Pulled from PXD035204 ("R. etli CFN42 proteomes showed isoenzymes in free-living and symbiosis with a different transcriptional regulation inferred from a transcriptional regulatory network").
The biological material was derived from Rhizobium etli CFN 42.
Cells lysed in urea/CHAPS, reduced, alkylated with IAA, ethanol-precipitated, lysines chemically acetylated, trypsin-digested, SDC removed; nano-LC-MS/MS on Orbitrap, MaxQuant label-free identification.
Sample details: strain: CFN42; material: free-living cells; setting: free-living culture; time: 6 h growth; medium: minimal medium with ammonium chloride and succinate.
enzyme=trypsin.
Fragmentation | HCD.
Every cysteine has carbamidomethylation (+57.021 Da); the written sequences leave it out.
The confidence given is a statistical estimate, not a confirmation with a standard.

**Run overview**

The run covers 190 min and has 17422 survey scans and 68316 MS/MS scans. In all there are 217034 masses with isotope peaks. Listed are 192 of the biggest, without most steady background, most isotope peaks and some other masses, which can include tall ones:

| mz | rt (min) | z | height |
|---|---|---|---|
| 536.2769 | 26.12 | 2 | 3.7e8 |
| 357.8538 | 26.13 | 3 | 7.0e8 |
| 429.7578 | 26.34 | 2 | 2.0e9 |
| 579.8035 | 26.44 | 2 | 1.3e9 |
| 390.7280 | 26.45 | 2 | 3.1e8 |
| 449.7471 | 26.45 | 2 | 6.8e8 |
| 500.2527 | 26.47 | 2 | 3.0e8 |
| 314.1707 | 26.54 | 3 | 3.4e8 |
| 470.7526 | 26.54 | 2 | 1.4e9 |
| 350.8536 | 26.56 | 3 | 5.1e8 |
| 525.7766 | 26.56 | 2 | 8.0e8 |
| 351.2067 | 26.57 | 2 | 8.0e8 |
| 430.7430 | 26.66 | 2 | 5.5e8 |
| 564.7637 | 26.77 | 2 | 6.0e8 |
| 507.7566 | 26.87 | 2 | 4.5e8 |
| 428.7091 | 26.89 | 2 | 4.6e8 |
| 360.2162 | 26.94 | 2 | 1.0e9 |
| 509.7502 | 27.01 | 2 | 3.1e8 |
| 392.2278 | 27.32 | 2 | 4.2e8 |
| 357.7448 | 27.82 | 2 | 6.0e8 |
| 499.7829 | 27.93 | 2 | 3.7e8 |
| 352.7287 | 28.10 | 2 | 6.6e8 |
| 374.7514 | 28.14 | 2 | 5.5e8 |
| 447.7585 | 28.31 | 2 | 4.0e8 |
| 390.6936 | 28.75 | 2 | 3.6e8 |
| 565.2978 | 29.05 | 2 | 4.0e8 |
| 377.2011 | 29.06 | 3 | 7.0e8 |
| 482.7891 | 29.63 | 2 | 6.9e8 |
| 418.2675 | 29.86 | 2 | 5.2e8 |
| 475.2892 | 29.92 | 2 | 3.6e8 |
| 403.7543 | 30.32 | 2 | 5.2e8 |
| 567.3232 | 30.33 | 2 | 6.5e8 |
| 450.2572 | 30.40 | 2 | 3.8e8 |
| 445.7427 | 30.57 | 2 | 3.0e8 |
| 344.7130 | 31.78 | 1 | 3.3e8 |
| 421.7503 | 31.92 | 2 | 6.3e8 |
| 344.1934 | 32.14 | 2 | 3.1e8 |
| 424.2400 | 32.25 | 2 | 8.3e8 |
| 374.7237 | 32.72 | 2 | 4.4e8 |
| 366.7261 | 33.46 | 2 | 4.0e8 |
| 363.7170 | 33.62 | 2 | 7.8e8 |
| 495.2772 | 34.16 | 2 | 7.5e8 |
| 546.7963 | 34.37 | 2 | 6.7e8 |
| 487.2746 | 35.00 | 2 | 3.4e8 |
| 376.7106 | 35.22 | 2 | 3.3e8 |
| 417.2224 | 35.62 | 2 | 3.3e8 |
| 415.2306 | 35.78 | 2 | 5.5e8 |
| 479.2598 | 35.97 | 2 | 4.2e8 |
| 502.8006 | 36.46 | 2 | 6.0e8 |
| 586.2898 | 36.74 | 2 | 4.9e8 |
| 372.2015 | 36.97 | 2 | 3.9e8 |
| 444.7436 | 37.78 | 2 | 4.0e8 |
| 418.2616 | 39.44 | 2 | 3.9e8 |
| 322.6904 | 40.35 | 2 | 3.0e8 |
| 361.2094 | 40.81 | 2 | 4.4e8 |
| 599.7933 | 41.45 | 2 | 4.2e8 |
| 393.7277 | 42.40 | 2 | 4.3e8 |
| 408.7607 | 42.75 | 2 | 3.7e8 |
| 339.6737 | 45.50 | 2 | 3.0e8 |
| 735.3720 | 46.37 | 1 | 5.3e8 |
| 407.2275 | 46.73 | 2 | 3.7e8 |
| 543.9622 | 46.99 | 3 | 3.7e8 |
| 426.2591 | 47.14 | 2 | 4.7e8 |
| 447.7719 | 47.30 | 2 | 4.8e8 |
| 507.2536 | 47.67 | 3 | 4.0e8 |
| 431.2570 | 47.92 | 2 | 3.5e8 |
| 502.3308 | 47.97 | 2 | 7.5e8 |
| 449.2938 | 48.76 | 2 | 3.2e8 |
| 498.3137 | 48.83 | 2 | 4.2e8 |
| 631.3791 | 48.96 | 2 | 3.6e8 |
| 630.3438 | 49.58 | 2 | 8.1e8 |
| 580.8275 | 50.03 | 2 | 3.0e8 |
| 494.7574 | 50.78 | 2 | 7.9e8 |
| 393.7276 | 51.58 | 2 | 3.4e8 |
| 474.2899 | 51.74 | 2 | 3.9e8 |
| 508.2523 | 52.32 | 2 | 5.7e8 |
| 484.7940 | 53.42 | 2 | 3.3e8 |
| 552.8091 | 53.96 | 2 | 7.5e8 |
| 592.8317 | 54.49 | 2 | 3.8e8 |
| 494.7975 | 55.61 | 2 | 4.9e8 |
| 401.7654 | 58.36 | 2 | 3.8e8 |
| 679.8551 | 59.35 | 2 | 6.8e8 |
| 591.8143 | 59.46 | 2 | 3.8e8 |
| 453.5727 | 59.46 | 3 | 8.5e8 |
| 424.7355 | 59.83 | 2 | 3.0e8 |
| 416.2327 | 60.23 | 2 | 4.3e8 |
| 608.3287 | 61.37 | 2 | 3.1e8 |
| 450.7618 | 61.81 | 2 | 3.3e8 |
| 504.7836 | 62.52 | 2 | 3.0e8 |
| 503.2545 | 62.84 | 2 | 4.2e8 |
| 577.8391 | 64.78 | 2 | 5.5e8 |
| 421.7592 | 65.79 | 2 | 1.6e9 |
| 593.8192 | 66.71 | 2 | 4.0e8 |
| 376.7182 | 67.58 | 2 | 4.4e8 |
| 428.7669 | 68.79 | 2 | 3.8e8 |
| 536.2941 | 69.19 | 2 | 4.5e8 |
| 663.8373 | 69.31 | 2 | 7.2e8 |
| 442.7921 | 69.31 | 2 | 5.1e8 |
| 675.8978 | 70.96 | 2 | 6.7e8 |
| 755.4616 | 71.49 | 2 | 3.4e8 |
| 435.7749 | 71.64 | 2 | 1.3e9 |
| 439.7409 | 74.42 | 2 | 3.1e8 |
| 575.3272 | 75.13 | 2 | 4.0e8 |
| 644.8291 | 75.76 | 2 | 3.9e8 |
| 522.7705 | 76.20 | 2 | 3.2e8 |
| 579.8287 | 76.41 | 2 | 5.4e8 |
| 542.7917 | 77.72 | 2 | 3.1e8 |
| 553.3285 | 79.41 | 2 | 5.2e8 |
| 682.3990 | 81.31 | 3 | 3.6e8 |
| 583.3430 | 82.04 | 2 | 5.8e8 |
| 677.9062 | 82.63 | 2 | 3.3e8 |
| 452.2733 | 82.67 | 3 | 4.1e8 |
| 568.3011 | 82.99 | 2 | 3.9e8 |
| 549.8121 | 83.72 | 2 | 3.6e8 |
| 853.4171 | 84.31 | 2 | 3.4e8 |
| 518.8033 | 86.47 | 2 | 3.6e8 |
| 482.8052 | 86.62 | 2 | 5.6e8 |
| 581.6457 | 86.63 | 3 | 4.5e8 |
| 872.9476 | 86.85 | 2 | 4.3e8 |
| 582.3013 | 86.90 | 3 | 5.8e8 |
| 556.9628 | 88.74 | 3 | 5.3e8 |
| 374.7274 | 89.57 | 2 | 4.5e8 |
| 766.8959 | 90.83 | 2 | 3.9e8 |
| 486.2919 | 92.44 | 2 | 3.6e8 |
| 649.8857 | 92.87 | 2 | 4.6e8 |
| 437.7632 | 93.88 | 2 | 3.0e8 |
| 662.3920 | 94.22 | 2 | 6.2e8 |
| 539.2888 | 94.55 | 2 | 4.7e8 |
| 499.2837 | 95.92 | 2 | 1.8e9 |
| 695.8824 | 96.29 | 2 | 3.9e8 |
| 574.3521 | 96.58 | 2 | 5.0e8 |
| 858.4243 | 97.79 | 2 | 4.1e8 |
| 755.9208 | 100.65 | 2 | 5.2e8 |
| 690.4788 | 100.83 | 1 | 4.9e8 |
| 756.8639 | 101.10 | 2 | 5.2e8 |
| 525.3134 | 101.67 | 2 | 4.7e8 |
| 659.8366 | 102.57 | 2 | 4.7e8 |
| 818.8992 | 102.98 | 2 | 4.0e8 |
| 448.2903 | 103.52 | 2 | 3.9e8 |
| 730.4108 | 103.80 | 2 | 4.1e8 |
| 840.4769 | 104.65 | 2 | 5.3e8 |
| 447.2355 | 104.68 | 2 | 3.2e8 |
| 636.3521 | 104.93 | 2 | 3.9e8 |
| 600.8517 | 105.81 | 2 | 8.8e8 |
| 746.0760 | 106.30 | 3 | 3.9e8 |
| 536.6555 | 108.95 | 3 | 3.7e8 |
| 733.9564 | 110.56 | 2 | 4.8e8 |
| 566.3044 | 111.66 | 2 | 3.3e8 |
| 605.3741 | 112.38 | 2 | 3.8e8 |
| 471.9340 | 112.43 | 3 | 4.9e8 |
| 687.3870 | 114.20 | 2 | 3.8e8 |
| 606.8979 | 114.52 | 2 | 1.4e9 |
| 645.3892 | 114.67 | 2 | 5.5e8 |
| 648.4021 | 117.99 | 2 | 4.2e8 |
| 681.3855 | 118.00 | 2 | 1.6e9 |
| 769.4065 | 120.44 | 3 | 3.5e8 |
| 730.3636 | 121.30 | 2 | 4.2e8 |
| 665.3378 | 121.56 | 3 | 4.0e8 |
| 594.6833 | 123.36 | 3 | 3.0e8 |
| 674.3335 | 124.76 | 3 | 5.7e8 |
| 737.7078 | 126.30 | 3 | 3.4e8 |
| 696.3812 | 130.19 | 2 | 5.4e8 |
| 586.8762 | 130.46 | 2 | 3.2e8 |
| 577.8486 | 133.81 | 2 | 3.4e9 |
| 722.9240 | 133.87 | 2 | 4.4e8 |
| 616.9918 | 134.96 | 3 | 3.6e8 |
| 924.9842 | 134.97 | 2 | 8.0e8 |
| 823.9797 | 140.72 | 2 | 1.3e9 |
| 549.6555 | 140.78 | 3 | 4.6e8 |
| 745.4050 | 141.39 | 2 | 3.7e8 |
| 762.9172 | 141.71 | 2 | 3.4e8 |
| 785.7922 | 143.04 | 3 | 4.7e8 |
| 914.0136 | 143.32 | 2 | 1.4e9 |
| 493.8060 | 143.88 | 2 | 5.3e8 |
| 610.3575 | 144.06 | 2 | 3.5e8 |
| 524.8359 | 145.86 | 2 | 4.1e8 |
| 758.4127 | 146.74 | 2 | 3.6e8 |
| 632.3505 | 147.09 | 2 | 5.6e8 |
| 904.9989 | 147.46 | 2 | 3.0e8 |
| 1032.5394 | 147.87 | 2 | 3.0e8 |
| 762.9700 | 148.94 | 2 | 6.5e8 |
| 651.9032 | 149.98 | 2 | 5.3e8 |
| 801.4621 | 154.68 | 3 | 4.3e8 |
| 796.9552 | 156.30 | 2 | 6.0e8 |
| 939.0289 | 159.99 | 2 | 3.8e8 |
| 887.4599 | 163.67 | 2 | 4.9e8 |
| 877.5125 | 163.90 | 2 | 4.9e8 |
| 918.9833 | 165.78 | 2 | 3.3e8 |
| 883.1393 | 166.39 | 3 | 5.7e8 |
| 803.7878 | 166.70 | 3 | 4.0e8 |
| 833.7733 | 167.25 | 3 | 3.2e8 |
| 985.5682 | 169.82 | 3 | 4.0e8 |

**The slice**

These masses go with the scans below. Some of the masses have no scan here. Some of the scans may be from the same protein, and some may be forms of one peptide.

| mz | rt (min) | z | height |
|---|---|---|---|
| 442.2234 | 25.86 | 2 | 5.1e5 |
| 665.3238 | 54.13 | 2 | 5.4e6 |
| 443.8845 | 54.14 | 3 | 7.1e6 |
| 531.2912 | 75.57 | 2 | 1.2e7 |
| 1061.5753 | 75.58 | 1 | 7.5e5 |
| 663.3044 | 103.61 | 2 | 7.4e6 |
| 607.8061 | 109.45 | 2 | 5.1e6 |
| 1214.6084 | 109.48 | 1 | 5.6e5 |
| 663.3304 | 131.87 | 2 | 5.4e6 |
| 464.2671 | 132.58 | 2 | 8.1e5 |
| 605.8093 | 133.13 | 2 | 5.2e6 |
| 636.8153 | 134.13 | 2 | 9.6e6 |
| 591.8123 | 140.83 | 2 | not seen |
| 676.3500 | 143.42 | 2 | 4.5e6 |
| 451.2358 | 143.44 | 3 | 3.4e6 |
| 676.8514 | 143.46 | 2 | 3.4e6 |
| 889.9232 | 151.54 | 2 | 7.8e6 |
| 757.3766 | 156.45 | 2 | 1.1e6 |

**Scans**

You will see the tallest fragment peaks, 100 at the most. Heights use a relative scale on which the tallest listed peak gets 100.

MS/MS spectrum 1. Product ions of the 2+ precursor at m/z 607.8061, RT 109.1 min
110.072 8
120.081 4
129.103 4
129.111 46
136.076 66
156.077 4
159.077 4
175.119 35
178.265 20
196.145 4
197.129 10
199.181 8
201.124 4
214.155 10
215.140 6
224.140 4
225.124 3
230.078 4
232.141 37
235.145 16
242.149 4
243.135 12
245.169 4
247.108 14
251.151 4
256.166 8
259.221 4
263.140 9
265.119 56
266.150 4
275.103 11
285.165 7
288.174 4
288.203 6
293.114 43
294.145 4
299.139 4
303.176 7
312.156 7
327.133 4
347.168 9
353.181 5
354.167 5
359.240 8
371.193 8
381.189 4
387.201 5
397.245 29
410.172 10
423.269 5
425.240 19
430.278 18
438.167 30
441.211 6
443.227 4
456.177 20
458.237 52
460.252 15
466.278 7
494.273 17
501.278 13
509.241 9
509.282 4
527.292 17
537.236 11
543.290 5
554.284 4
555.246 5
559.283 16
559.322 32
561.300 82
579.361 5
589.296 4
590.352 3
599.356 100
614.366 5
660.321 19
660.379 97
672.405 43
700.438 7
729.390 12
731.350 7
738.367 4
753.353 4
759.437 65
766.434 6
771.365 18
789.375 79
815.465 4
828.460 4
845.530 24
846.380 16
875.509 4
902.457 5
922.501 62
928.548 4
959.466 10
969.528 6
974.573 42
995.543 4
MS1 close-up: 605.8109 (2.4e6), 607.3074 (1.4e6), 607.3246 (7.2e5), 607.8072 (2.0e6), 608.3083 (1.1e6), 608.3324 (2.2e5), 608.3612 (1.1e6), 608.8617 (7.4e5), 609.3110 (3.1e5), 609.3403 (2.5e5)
Candidate peptides: {"EYYVVTLDGR": 0.99}
From: Conjugal transfer protein E (trbE, Q2K2Q9)
Peak assignments: y5 = 561.30 | imm Y = 136.08 | y7 = 759.44 | y8 = 922.50 | a2 = 265.12 | b2 = 293.11 | y2 = 232.14 | y1 = 175.12 | b3-H2O = 438.17 | b3 = 456.18 | y4 = 460.25 | b2-H2O = 275.10 | b4-H2O = 537.24 | y3 = 347.17 | b4 = 555.25 | y9^2+ = 543.29 | y4-NH3 = 443.23

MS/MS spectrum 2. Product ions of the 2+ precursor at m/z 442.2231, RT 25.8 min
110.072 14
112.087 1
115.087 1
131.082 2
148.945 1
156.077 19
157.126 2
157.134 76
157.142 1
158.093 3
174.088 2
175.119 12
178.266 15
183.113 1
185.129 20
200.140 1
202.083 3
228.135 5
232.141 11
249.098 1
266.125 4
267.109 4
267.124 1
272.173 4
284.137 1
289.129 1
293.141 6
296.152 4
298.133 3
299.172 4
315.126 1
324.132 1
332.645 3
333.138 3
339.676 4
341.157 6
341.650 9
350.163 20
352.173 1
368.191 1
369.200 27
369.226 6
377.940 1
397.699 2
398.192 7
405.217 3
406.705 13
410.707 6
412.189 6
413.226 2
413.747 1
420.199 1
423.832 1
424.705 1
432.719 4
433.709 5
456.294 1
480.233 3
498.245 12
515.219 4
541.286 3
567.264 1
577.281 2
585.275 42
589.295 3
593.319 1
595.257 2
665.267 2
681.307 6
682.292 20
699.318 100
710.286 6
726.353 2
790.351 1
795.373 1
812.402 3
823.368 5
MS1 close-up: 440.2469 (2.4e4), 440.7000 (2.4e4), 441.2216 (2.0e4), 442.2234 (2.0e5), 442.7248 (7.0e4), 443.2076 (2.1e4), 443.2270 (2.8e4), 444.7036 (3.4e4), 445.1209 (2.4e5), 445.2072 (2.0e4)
Candidate peptides: {"ALNSEHGR": 0.99}
From: Conjugal transfer protein E (trbE, Q2K2Q9)
Peak assignments: y6 = 699.32 | a2 = 157.13 | y5 = 585.28 | y3 = 369.20 | y6-NH3 = 682.29 | y6^2+ = 350.16 | b2 = 185.13 | imm H = 110.07 | y7^2+ = 406.71 | y1 = 175.12 | y4 = 498.25 | y2 = 232.14 | y6-NH3^2+ = 341.65 | y7-NH3^2+ = 398.19 | y5^2+ = 293.14 | y6-H2O = 681.31 | y6-H2O^2+ = 341.16 | precursor-NH3^2+ = 433.71 | int. LN = 228.14 | int. EH = 267.11 | b3 = 299.17 | int. NS = 202.08 | y7 = 812.40 | y1-NH3 = 158.09 | y4-H2O = 480.23 | int. NS-CO = 174.09 | y7-H2O^2+ = 397.70 | y5-H2O^2+ = 284.14 | int. EH-H2O = 249.10 | b4-H2O = 368.19 | y5-H2O = 567.26 | int. LN-CO = 200.14 | y3-NH3 = 352.17 | int. EHG = 324.13 | y7-NH3 = 795.37 | imm R-NH3 = 112.09

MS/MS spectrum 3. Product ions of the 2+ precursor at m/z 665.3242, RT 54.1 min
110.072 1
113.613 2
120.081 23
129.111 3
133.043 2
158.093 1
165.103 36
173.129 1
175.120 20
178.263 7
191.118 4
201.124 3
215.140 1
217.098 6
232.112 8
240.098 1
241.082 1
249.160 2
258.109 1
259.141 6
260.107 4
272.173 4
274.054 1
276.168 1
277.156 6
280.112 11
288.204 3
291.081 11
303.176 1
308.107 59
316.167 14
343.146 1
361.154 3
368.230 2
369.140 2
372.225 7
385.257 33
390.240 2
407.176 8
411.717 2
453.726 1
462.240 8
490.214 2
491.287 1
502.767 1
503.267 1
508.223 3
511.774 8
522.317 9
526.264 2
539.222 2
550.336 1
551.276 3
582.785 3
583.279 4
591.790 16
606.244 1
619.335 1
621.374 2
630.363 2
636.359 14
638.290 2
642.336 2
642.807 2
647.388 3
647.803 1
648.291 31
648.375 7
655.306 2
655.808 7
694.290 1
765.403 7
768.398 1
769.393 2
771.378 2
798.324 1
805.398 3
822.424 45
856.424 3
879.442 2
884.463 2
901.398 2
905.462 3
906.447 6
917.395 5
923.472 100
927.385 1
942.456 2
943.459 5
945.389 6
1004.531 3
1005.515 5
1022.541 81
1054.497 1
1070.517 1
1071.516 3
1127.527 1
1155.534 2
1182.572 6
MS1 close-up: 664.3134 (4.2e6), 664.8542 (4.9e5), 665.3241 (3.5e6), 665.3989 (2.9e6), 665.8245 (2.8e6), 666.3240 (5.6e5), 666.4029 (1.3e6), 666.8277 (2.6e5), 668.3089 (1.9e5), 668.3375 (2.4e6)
Candidate peptides: {"FCVTGENHPIR": 0.99}
From: Conjugal transfer protein E (trbE, Q2K2Q9)
Peak assignments: y8 = 923.47 | y9 = 1022.54 | b2 = 308.11 | y7 = 822.42 | y3 = 385.26 | imm F = 120.08 | y1 = 175.12 | y10^2+ = 591.79 | y5 = 636.36 | a2 = 280.11 | y4 = 522.32 | int. CV-CO = 232.11 | b3 = 407.18 | y8^2+ = 462.24 | y9^2+ = 511.77 | y6 = 765.40 | y10 = 1182.57 | y8-NH3 = 906.45 | b8 = 945.39 | y9-NH3 = 1005.52 | a8 = 917.40 | int. CV = 260.11 | y10-NH3^2+ = 583.28 | y8-H2O = 905.46 | y10-H2O^2+ = 582.79 | int. CVT = 361.15 | b4 = 508.22 | y9-H2O = 1004.53 | y7-NH3 = 805.40 | int. VT = 201.12 | y2 = 288.20 | y7^2+ = 411.72 | y3-NH3 = 368.23 | b10 = 1155.53 | imm C(cam) = 133.04 | b4-H2O = 490.21 | y5-NH3 = 619.34 | y1-NH3 = 158.09 | y9-H2O^2+ isotope = 503.27 | b8-H2O = 927.39 | y9-H2O^2+ = 502.77 | int. CVT-H2O = 343.15 | y8-NH3^2+ = 453.73 | int. VT-CO = 173.13 | a10 = 1127.53 | b6 = 694.29 | imm H = 110.07
Apparently also in the isolation window: QEQSSLESYTR (2+, m/z 664.31): b2 = 258.11 | y2 = 276.17 | y4 = 526.26 | y5 = 655.31 | y8 = 942.46 | y9 = 1070.52

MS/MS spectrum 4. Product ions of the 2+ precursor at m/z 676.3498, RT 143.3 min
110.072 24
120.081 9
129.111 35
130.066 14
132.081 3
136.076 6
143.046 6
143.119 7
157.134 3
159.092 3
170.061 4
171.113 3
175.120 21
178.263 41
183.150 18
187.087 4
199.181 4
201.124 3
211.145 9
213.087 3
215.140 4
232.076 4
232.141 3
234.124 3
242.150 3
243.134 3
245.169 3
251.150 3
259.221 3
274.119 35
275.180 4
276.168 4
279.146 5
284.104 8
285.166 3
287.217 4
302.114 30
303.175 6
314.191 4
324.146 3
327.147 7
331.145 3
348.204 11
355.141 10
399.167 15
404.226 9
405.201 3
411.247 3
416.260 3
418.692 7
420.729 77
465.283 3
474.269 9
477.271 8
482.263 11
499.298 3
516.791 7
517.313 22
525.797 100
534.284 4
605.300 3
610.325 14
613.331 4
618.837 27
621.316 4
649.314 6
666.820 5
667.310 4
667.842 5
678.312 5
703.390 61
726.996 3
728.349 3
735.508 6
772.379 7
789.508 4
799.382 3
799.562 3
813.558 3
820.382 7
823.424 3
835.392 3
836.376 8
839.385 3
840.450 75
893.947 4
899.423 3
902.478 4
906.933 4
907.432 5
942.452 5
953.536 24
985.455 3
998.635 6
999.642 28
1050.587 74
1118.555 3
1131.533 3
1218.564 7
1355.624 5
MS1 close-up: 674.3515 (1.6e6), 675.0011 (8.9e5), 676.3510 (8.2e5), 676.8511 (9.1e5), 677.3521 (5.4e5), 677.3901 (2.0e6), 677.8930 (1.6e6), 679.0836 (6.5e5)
Candidate peptides: {"DWPIHWLQTR": 0.99}
From: Conjugal transfer protein E (trbE, Q2K2Q9)
Peak assignments: y8^2+ = 525.80 | y6^2+ = 420.73 | y6 = 840.45 | y8 = 1050.59 | y5 = 703.39 | a2 = 274.12 | b2 = 302.11 | y9^2+ = 618.84 | y7 = 953.54 | imm H = 110.07 | y4 = 517.31 | y1 = 175.12 | int. PI-CO = 183.15 | b3 = 399.17 | y9-NH3^2+ = 610.33 | int. PIH = 348.20 | y3 = 404.23 | int. PI = 211.15 | b2-H2O = 284.10 | y7^2+ = 477.27 | y8-H2O^2+ = 516.79 | b5 = 649.31 | precursor-NH3^2+ = 667.84 | y2 = 276.17 | a5 = 621.32 | int. WPIH = 534.28 | imm W = 159.09 | int. LQ = 242.15 | y4-H2O = 499.30 | y6-NH3 = 823.42 | int. HW = 324.15 | b6 = 835.39 | int. IH = 251.15

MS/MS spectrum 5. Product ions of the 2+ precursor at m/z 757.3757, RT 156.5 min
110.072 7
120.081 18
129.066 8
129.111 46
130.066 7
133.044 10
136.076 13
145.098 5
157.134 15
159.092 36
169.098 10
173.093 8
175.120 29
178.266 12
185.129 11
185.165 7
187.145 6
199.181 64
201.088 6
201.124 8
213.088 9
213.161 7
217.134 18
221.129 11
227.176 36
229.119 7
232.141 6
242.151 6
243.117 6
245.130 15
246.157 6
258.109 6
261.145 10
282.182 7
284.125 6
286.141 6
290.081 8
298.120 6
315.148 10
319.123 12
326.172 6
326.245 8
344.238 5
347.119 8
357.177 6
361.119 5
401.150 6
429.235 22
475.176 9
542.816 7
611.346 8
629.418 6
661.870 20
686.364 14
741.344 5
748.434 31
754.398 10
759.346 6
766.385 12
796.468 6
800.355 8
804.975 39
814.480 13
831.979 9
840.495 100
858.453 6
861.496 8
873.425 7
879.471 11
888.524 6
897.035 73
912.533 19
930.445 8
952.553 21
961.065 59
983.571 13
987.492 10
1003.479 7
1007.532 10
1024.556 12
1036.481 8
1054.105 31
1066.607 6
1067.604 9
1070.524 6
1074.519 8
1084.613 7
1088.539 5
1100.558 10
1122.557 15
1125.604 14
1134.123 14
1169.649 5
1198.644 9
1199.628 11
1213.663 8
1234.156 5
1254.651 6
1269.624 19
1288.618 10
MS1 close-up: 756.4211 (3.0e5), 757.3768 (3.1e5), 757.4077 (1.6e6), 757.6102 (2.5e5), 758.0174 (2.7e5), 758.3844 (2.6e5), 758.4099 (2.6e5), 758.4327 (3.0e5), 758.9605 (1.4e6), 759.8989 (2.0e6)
Candidate peptides: {"PFFDQLFQTQSR": 0.85}
From: Conjugal transfer protein E (trbE, Q2K2Q9)
Peak assignments: y1 = 175.12 | y10 = 1269.62 | a2 = 217.13 | imm F = 120.08 | y9 = 1122.56 | b2 = 245.13 | y6 = 766.39 | y7 = 879.47 | y8 = 1007.53

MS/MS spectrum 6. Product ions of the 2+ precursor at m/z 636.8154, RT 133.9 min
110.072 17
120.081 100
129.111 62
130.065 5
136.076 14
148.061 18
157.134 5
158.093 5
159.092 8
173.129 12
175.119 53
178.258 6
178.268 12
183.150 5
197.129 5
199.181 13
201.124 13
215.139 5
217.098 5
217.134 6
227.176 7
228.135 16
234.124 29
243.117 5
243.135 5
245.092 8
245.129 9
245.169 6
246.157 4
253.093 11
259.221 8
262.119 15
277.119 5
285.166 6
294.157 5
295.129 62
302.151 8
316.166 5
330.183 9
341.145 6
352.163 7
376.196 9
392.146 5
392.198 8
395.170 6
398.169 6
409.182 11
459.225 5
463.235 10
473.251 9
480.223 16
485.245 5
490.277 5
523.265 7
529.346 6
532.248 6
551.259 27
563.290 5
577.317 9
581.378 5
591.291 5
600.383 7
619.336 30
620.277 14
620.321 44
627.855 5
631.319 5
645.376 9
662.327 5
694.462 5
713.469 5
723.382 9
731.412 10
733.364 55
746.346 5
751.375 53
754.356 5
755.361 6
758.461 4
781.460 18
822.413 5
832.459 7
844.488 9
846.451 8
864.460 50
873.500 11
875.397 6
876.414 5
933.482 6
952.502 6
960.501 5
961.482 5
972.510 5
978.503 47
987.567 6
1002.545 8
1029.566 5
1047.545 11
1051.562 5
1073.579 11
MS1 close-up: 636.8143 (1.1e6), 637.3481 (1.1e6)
Candidate peptides: {"GVHDAASLLNFE": 0.98}
From: Conjugal transfer protein E (trbE, Q2K2Q9)
Peak assignments: imm F = 120.08 | y2 = 295.13 | b8-H2O = 733.36 | b8 = 751.38 | b9 = 864.46 | b10 = 978.50 | int. NF-CO = 234.12 | b6 = 551.26 | y1 = 148.06 | imm H = 110.07 | b5 = 480.22 | int. LN = 228.14 | int. NF = 262.12 | b7-H2O = 620.28 | int. SL = 201.12 | int. LL-CO = 199.18 | int. SL-CO = 173.13 | b4 = 409.18 | int. HD = 253.09 | a8 = 723.38 | b9-H2O = 846.45 | int. LL = 227.18 | a6 = 523.27 | int. VHD = 352.16 | int. HDAA = 395.17 | y3-NH3 = 392.15 | b3 = 294.16 | y2-H2O = 277.12 | b10-NH3 = 961.48 | b11^2+ = 563.29

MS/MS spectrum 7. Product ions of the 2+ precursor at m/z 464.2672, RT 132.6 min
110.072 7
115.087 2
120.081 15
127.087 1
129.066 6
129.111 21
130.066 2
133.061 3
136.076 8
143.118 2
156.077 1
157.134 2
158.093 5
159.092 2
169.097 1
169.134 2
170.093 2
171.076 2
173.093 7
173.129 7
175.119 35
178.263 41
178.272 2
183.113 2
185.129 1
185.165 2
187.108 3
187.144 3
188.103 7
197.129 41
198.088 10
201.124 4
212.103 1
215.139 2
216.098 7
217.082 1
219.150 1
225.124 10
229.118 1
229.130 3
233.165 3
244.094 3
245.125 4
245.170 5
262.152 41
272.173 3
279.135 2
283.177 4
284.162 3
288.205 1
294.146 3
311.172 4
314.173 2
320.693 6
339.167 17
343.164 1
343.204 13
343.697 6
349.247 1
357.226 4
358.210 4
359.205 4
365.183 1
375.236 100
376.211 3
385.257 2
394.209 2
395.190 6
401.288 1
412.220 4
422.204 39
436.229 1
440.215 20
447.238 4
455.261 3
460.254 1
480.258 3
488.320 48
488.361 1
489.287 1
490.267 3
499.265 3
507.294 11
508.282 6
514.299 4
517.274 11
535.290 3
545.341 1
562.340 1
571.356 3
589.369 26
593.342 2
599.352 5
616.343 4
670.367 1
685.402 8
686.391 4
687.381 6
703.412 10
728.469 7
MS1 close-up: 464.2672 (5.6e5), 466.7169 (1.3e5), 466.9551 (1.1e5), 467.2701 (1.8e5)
Candidate peptides: {"[Gln->pyro-Glu]-QINTILSR": 0.99}
From: Conjugal transfer protein E (trbE, Q2K2Q9)
Peak assignments: y3 = 375.24 | y4 = 488.32 | y2 = 262.15 | a2 = 197.13 | b4-H2O = 422.20 | y1 = 175.12 | y5 = 589.37 | b4 = 440.22 | b3 = 339.17 | y6-H2O^2+ = 343.20 | y6 = 703.41 | b2 = 225.12 | int. NT-H2O = 198.09 | y6-H2O = 685.40 | int. LS-CO = 173.13 | int. NT = 216.10 | int. NT-CO = 188.10 | y6-NH3^2+ = 343.70 | y1-NH3 = 158.09 | y2-NH3 = 245.13 | y6-NH3 = 686.39 | int. LS = 201.12 | y3-H2O = 357.23 | a3 = 311.17 | a4 = 412.22 | y3-NH3 = 358.21 | precursor-H2O^2+ = 455.26 | int. TI-CO = 187.14 | b5-H2O = 535.29 | y5-H2O = 571.36 | int. LS-H2O = 183.11 | int. TI = 215.14

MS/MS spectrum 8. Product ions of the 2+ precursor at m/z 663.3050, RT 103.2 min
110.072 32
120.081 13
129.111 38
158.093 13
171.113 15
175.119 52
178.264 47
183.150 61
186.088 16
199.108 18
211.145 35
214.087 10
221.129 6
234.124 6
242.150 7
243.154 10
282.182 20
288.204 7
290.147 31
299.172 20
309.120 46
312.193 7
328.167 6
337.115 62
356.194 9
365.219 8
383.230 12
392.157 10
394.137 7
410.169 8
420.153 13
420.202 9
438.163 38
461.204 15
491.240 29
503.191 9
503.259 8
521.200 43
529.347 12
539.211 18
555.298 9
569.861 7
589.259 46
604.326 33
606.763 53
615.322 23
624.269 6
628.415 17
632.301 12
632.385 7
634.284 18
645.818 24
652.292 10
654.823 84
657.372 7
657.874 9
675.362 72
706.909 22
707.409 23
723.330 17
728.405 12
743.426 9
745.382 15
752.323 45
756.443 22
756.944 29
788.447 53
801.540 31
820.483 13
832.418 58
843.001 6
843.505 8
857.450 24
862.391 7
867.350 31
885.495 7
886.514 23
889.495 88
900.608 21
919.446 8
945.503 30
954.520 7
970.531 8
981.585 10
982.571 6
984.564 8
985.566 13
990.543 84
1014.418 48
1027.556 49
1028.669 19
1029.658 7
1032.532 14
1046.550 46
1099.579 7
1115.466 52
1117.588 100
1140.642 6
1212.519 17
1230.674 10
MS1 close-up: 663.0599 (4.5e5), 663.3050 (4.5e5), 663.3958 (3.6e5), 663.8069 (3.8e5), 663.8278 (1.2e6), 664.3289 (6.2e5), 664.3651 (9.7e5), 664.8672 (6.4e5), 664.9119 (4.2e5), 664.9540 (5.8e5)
Candidate peptides: {"IPTFDYPSDDR": 0.99}
From: Conjugal transfer protein E (trbE, Q2K2Q9)
Peak assignments: a2 = 183.15 | y10^2+ = 606.76 | y1 = 175.12 | y9 = 1115.47 | y8 = 1014.42 | y5 = 589.26 | y6 = 752.32 | b2 = 211.15 | y2 = 290.15 | y7 = 867.35 | y10 = 1212.52 | int. PTFD = 461.20 | y1-NH3 = 158.09 | imm F = 120.08 | b3 = 312.19 | int. PTFDY = 624.27
Apparently also in the isolation window: NAIGIELPNQTR (2+, m/z 663.36): b2 = 186.09 | b3 = 299.17 | b4 = 356.19 | y5 = 615.32 | y6 = 728.41 | y7 = 857.45 | y8 = 970.53 | y9 = 1027.56 | y10 = 1140.64

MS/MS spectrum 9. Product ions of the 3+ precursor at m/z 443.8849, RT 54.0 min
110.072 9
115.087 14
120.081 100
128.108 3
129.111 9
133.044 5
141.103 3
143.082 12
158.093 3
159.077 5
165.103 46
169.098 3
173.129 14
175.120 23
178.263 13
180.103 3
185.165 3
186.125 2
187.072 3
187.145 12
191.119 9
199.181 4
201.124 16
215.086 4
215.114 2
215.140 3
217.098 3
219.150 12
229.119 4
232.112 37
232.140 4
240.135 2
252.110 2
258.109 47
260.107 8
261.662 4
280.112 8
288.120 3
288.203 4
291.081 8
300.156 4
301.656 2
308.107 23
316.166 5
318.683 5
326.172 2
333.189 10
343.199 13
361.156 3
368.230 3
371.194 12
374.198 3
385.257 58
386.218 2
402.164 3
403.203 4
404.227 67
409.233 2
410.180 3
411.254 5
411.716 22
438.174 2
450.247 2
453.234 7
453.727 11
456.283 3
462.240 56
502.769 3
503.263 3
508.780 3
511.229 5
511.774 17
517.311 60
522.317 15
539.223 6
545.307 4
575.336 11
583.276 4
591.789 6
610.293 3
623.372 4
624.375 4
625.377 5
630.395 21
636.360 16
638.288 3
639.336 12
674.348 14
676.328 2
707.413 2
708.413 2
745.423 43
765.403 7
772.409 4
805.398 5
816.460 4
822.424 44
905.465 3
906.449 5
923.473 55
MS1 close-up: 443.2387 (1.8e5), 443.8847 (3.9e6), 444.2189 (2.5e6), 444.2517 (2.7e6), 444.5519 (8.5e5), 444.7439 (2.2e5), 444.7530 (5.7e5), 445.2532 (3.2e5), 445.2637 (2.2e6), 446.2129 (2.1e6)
Same neutral mass as scan 3, in a different charge state and at about the same time. Recurring here: that scan's y5, y6, y7, y7^2+, y8, y8^2+, y9^2+ and y10^2+.
Candidate peptides: {"FCVTGENHPIR": 0.99}
From: Conjugal transfer protein E (trbE, Q2K2Q9)
Peak assignments: imm F = 120.08 | y3 = 385.26 | y8^2+ = 462.24 | y8 = 923.47 | y7 = 822.42 | int. CV-CO = 232.11 | y1 = 175.12 | b2 = 308.11 | y7^2+ = 411.72 | y9^2+ = 511.77 | y5 = 636.36 | int. VT = 201.12 | y4 = 522.32 | int. VT-CO = 173.13 | y8-NH3^2+ = 453.73 | imm H = 110.07 | a2 = 280.11 | int. CV = 260.11 | y8-H2O^2+ = 453.23 | y6 = 765.40 | y10^2+ = 591.79 | y5^2+ = 318.68 | y8-NH3 = 906.45 | int. TG = 159.08 | imm C(cam) = 133.04 | y7-NH3 = 805.40 | y10-NH3^2+ = 583.28 | y7-NH3^2+ = 403.20 | y4^2+ = 261.66 | y2 = 288.20 | y9-NH3^2+ = 503.26 | y9-H2O^2+ = 502.77 | int. TGE = 288.12 | int. GE = 187.07 | y8-H2O = 905.47 | y1-NH3 = 158.09 | int. CVT = 361.16 | y6-H2O^2+ = 374.20 | y3-NH3 = 368.23 | int. TGEN = 402.16 | int. NH = 252.11 | int. GENH = 438.17
Apparently also in the isolation window: AADLIATGR (2+, m/z 444.25): b2 = 143.08 | y2 = 232.14 | b3 = 258.11 | y3 = 333.19 | b4 = 371.19 | y4 = 404.23 | y5 = 517.31 | y6 = 630.40 | y7 = 745.42 | y8 = 816.46

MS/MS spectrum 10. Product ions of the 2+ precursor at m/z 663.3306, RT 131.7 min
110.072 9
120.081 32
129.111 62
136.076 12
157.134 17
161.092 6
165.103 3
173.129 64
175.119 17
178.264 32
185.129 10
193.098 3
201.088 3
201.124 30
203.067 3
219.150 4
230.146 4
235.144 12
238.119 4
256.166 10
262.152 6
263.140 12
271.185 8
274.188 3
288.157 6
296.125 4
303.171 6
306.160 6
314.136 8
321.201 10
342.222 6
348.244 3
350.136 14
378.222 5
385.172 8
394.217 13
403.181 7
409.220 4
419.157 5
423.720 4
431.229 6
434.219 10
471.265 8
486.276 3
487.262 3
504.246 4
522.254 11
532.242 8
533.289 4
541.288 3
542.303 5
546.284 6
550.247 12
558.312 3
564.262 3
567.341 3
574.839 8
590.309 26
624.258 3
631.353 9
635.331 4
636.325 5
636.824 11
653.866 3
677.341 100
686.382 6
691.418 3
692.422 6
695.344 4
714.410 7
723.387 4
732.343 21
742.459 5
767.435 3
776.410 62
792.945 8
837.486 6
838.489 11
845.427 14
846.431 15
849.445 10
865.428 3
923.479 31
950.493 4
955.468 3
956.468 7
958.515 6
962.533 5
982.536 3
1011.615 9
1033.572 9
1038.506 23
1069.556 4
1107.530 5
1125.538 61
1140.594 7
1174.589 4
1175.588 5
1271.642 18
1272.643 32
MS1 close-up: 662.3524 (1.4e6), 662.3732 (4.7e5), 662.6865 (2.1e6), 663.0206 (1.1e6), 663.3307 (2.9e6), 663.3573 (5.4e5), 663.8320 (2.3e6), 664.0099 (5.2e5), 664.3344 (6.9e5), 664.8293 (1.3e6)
Candidate peptides: {"SLSDFVSGVQMR": 0.99}
From: Conjugal transfer protein E (trbE, Q2K2Q9)
Peak assignments: y6 = 677.34 | a2 = 173.13 | y7 = 776.41 | y10 = 1125.54 | imm F = 120.08 | y8 = 923.48 | b2 = 201.12 | y5 = 590.31 | y9 = 1038.51 | y1 = 175.12 | int. SDF = 350.14 | b5 = 550.25 | a5 = 522.25 | y3 = 434.22 | b5-H2O = 532.24 | b4-H2O = 385.17 | b4 = 403.18 | b3 = 288.16 | y2 = 306.16 | y10-H2O = 1107.53 | y4 = 533.29 | int. SD = 203.07

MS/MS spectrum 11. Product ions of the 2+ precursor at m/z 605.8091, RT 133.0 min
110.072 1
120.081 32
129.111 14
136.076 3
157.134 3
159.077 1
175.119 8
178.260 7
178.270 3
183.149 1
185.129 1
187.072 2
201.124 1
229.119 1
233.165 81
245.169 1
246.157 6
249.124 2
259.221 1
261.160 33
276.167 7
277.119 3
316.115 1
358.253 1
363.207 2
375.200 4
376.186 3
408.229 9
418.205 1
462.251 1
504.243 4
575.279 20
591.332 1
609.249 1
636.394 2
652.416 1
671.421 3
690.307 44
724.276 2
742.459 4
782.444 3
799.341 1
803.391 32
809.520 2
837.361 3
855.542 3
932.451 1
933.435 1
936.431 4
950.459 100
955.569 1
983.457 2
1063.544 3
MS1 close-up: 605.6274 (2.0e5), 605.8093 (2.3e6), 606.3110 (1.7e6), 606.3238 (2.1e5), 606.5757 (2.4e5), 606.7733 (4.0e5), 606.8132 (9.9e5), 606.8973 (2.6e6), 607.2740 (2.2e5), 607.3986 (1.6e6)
Candidate peptides: {"FIFLDAEEAR": 0.55, "FLFLDAEEAR": 0.40}
The I/L forms fit the peaks equally well.
From: Conjugal transfer protein E (trbE, Q2K2Q9)
Peak assignments under the best match: y8 = 950.46 | a2 = 233.17 | y6 = 690.31 | b2 = 261.16 | y7 = 803.39 | imm F = 120.08 | y5 = 575.28 | b3 = 408.23 | y1 = 175.12 | y2 = 246.16 | y3 = 375.20 | y4 = 504.24 | int. FLD = 376.19 | y9 = 1063.54 | int. DA = 187.07 | y8-H2O = 932.45 | int. LD-CO = 201.12 | int. DA-CO = 159.08 | int. DAE = 316.12 | y8-NH3 = 933.44 | int. LD = 229.12

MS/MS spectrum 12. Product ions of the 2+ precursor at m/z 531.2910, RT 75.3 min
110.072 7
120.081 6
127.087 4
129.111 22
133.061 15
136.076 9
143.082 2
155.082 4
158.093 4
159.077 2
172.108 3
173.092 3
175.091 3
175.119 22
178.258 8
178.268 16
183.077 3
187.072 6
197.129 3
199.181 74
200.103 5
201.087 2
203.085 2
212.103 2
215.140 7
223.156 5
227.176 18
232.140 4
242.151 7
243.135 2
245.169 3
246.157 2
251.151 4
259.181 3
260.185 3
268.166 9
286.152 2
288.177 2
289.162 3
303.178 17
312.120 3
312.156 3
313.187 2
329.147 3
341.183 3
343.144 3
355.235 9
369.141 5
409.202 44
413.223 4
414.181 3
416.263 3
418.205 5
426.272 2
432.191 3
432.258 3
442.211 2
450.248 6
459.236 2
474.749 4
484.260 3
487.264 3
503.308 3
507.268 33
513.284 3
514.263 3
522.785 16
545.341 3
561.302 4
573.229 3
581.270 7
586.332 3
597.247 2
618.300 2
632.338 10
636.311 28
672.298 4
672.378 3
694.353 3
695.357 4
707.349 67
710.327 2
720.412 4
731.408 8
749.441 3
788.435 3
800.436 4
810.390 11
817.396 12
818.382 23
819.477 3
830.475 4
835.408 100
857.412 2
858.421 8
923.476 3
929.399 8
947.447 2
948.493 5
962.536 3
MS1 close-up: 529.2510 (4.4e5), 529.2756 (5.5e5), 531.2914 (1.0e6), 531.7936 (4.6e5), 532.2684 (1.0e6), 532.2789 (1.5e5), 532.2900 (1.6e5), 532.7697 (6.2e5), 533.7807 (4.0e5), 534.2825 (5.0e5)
Candidate peptides: {"LIQAEGFGAR": 0.99}
From: Conjugal transfer protein E (trbE, Q2K2Q9)
Peak assignments: y8 = 835.41 | a2 = 199.18 | y7 = 707.35 | y8-H2O^2+ = 409.20 | y5 = 507.27 | y6 = 636.31 | y8-NH3 = 818.38 | y1 = 175.12 | b2 = 227.18 | y3 = 303.18 | y8-H2O = 817.40 | b3 = 355.24 | int. IQ = 242.15 | imm F = 120.08 | y4 = 450.25 | int. EG = 187.07 | int. QA = 200.10 | y8^2+ = 418.21 | y9 = 948.49 | y1-NH3 = 158.09 | y9^2+ = 474.75 | int. QAE = 329.15 | int. AE-H2O = 183.08 | int. AE-CO = 173.09 | int. QA-CO = 172.11 | y2 = 246.16 | int. IQA = 313.19 | int. EG-CO = 159.08 | y3-NH3 = 286.15 | y6-H2O = 618.30 | int. AE = 201.09 | b4 = 426.27

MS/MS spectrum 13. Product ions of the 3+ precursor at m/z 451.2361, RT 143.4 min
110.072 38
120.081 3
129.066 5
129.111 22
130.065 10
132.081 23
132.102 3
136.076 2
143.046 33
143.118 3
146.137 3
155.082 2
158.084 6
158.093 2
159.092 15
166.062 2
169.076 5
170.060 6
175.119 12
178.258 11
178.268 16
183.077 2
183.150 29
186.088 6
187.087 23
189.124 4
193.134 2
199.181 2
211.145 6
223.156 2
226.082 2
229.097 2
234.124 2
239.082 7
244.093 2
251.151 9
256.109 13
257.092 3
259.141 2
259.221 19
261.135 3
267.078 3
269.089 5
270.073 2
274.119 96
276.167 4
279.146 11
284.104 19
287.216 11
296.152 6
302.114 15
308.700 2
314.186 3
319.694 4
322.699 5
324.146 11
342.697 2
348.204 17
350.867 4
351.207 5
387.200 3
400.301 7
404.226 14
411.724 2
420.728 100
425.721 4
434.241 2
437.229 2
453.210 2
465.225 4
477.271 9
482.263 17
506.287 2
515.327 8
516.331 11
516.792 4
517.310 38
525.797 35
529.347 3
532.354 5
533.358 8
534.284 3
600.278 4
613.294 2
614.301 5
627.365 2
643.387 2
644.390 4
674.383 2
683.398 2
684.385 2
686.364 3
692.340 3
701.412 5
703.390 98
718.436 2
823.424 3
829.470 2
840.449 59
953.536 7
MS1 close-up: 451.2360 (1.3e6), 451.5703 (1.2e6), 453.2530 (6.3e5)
The same neutral mass as scan 4, at another charge and at about the same time. The peaks in common include scan 4's y3, y4, y5, y6, y6^2+, y7, y7^2+ and y8^2+.
Candidate peptides: {"DWPIHWLQTR": 0.99}
From: Conjugal transfer protein E (trbE, Q2K2Q9)
Peak assignments: y6^2+ = 420.73 | y5 = 703.39 | a2 = 274.12 | y6 = 840.45 | imm H = 110.07 | y4 = 517.31 | y8^2+ = 525.80 | int. PI-CO = 183.15 | b2-H2O = 284.10 | int. PIH = 348.20 | b2 = 302.11 | imm W = 159.09 | y3 = 404.23 | y1 = 175.12 | int. HW = 324.15 | int. IH = 251.15 | y7^2+ = 477.27 | y7 = 953.54 | int. HW-CO = 296.15 | int. PI = 211.15 | y2 = 276.17 | y8^3+ = 350.87 | y8-H2O^2+ = 516.79 | int. WPIH = 534.28 | y3-NH3 = 387.20 | y5-NH3 = 686.36 | y6-NH3 = 823.42 | int. IHW = 437.23 | y6-H2O^2+ = 411.72 | y2-NH3 = 259.14 | y1-NH3 = 158.09 | int. IH-CO = 223.16

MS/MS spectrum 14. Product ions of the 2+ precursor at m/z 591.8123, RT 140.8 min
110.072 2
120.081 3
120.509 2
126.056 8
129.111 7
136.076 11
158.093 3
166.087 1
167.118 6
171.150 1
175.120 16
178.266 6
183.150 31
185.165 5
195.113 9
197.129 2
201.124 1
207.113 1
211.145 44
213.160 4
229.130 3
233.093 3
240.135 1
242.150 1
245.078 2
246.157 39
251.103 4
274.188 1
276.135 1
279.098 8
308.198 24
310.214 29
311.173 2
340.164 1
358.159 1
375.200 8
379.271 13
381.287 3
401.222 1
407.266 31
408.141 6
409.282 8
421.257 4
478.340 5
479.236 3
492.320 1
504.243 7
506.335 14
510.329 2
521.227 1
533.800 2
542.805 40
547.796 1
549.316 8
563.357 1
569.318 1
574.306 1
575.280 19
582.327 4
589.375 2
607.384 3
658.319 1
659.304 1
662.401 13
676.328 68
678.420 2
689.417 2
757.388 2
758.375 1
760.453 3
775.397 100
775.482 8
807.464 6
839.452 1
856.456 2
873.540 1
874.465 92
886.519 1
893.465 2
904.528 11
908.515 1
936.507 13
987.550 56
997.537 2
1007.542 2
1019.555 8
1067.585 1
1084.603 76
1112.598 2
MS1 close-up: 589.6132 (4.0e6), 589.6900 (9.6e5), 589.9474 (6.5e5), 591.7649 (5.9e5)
Candidate peptides: {"YDELLQFVR": 0.90}
From: Conjugal transfer protein E (trbE, Q2K2Q9)
Peak assignments: y1 = 175.12 | y5 = 662.40 | imm Y = 136.08 | y7 = 904.53 | y4 = 549.32 | b2 = 279.10 | y6 = 775.48 | y8 = 1019.56 | b3 = 408.14 | a2 = 251.10 | y3 = 421.26 | imm F = 120.08 | y1-NH3 = 158.09 | b4 = 521.23 | y7-H2O = 886.52 | y2 = 274.19

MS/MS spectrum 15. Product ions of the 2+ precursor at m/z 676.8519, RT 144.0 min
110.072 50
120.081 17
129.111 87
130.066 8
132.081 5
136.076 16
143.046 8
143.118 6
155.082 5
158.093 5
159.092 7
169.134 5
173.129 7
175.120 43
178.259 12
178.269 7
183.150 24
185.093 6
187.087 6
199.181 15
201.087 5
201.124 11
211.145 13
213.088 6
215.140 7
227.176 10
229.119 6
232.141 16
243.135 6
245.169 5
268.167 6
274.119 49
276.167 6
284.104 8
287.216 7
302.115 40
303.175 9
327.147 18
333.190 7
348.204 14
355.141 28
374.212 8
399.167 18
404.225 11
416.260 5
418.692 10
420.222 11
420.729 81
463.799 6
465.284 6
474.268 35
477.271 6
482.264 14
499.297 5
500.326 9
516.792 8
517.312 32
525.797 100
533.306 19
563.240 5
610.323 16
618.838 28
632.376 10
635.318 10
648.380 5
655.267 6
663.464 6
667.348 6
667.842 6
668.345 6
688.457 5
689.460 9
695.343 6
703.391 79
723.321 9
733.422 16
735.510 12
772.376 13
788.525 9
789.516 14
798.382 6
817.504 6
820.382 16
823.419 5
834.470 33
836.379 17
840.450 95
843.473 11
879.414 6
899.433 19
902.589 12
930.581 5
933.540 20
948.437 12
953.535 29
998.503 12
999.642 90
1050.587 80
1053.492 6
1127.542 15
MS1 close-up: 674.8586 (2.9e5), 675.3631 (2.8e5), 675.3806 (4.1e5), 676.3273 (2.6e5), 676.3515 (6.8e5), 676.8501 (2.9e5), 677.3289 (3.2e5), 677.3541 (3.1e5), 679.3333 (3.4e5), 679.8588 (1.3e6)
Candidate peptides: {"DWPIHWLQTR selected as M+1": 0.99}
From: Conjugal transfer protein E (trbE, Q2K2Q9)
Peak assignments: y8^2+ = 525.80 | y6 = 840.45 | y6^2+ = 420.73 | y8 = 1050.59 | y5 = 703.39 | imm H = 110.07 | a2 = 274.12 | y1 = 175.12 | b2 = 302.12 | y4 = 517.31 | y7 = 953.54 | y9^2+ = 618.84 | int. PI-CO = 183.15 | b3 = 399.17 | y9-NH3^2+ = 610.32 | int. PIH = 348.20 | int. PI = 211.15 | y3 = 404.23 | b2-H2O = 284.10 | y8-H2O^2+ = 516.79 | imm W = 159.09 | precursor-NH3^2+ isotope = 668.35 | y7^2+ = 477.27 | precursor-NH3^2+ = 667.84 | y2 = 276.17 | precursor-H2O^2+ = 667.35 | y4-H2O = 499.30 | y1-NH3 = 158.09 | y6-NH3 = 823.42

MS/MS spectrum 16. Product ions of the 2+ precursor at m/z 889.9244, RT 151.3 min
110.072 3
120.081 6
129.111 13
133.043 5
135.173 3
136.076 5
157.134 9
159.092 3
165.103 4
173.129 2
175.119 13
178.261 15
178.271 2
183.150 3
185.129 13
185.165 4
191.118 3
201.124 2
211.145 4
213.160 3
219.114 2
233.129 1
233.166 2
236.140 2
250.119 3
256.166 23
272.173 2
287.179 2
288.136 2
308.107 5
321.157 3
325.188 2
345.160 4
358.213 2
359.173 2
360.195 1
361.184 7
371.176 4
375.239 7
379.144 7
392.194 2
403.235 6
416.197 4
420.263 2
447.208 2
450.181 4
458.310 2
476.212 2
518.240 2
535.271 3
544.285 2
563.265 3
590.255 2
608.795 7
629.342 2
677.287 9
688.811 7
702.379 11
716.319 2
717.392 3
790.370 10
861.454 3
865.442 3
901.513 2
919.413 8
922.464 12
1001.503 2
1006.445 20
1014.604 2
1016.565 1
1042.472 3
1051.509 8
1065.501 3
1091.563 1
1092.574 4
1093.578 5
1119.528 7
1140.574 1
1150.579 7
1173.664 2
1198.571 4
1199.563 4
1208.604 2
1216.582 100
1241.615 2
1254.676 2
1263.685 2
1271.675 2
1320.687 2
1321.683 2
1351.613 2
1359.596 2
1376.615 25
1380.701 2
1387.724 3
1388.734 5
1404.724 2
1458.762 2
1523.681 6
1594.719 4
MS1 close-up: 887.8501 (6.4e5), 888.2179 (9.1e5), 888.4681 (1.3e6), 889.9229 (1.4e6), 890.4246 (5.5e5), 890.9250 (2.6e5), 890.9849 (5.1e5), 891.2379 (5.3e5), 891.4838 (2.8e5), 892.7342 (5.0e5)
Candidate peptides: {"ALAFCPLSELSNDADR": 0.99}
From: Conjugal transfer protein E (trbE, Q2K2Q9)
Peak assignments: y11 = 1216.58 | y12 = 1376.62 | b3 = 256.17 | y9 = 1006.45 | b2 = 185.13 | y1 = 175.12 | y7 = 790.37 | a2 = 157.13 | y6 = 677.29 | y8 = 919.41 | a4 = 375.24 | int. AFC = 379.14 | y12^2+ = 688.81 | y3 = 361.18 | y11^2+ = 608.80 | y10 = 1119.53 | y13 = 1523.68 | imm F = 120.08 | b4 = 403.24 | imm C(cam) = 133.04 | int. FC = 308.11 | int. PL = 211.15 | y11-NH3 = 1199.56 | y11-H2O = 1198.57 | int. CPL = 371.18 | y14 = 1594.72 | b5 = 563.27 | int. AF-CO = 191.12 | int. PL-CO = 183.15 | a5 = 535.27 | int. LS-CO = 173.13 | y12-NH3 = 1359.60 | int. LS = 201.12 | int. AF = 219.11 | int. FCPL = 518.24 | y5 = 590.26 | y4 = 476.21

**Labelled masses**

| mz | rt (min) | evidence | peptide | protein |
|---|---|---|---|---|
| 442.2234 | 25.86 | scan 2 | ALNSEHGR | trbE |
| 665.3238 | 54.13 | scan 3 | FCVTGENHPIR | trbE |
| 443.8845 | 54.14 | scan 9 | FCVTGENHPIR | trbE |
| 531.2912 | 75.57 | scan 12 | LIQAEGFGAR | trbE |
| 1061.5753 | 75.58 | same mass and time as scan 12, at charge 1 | LIQAEGFGAR | trbE |
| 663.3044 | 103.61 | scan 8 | IPTFDYPSDDR | trbE |
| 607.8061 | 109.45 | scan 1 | EYYVVTLDGR | trbE |
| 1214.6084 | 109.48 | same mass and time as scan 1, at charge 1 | EYYVVTLDGR | trbE |
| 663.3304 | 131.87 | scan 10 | SLSDFVSGVQMR | trbE |
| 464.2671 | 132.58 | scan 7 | [Gln->pyro-Glu]-QINTILSR | trbE |
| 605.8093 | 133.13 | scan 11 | FIFLDAEEAR (I or L uncertain) | trbE |
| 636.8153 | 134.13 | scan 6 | GVHDAASLLNFE | trbE |
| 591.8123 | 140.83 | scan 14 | YDELLQFVR | trbE |
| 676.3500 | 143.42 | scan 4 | DWPIHWLQTR | trbE |
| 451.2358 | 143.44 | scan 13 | DWPIHWLQTR | trbE |
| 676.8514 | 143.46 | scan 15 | DWPIHWLQTR selected as M+1 | trbE |
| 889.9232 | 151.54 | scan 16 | ALAFCPLSELSNDADR | trbE |
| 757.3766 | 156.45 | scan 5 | PFFDQLFQTQSR | trbE |

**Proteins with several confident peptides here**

- Scans 1, 2, 3, 4, 5, 6, 7, 8, 9, 10, 11, 12, 13, 14, 15 and 16: 13 peptides of Conjugal transfer protein E (trbE, Q2K2Q9). These scans cover residues 61-68, 82-92, 197-216, 278-287, 303-314, 368-377, 521-536, 576-587, 752-761 and 789-818 of its 818 residues.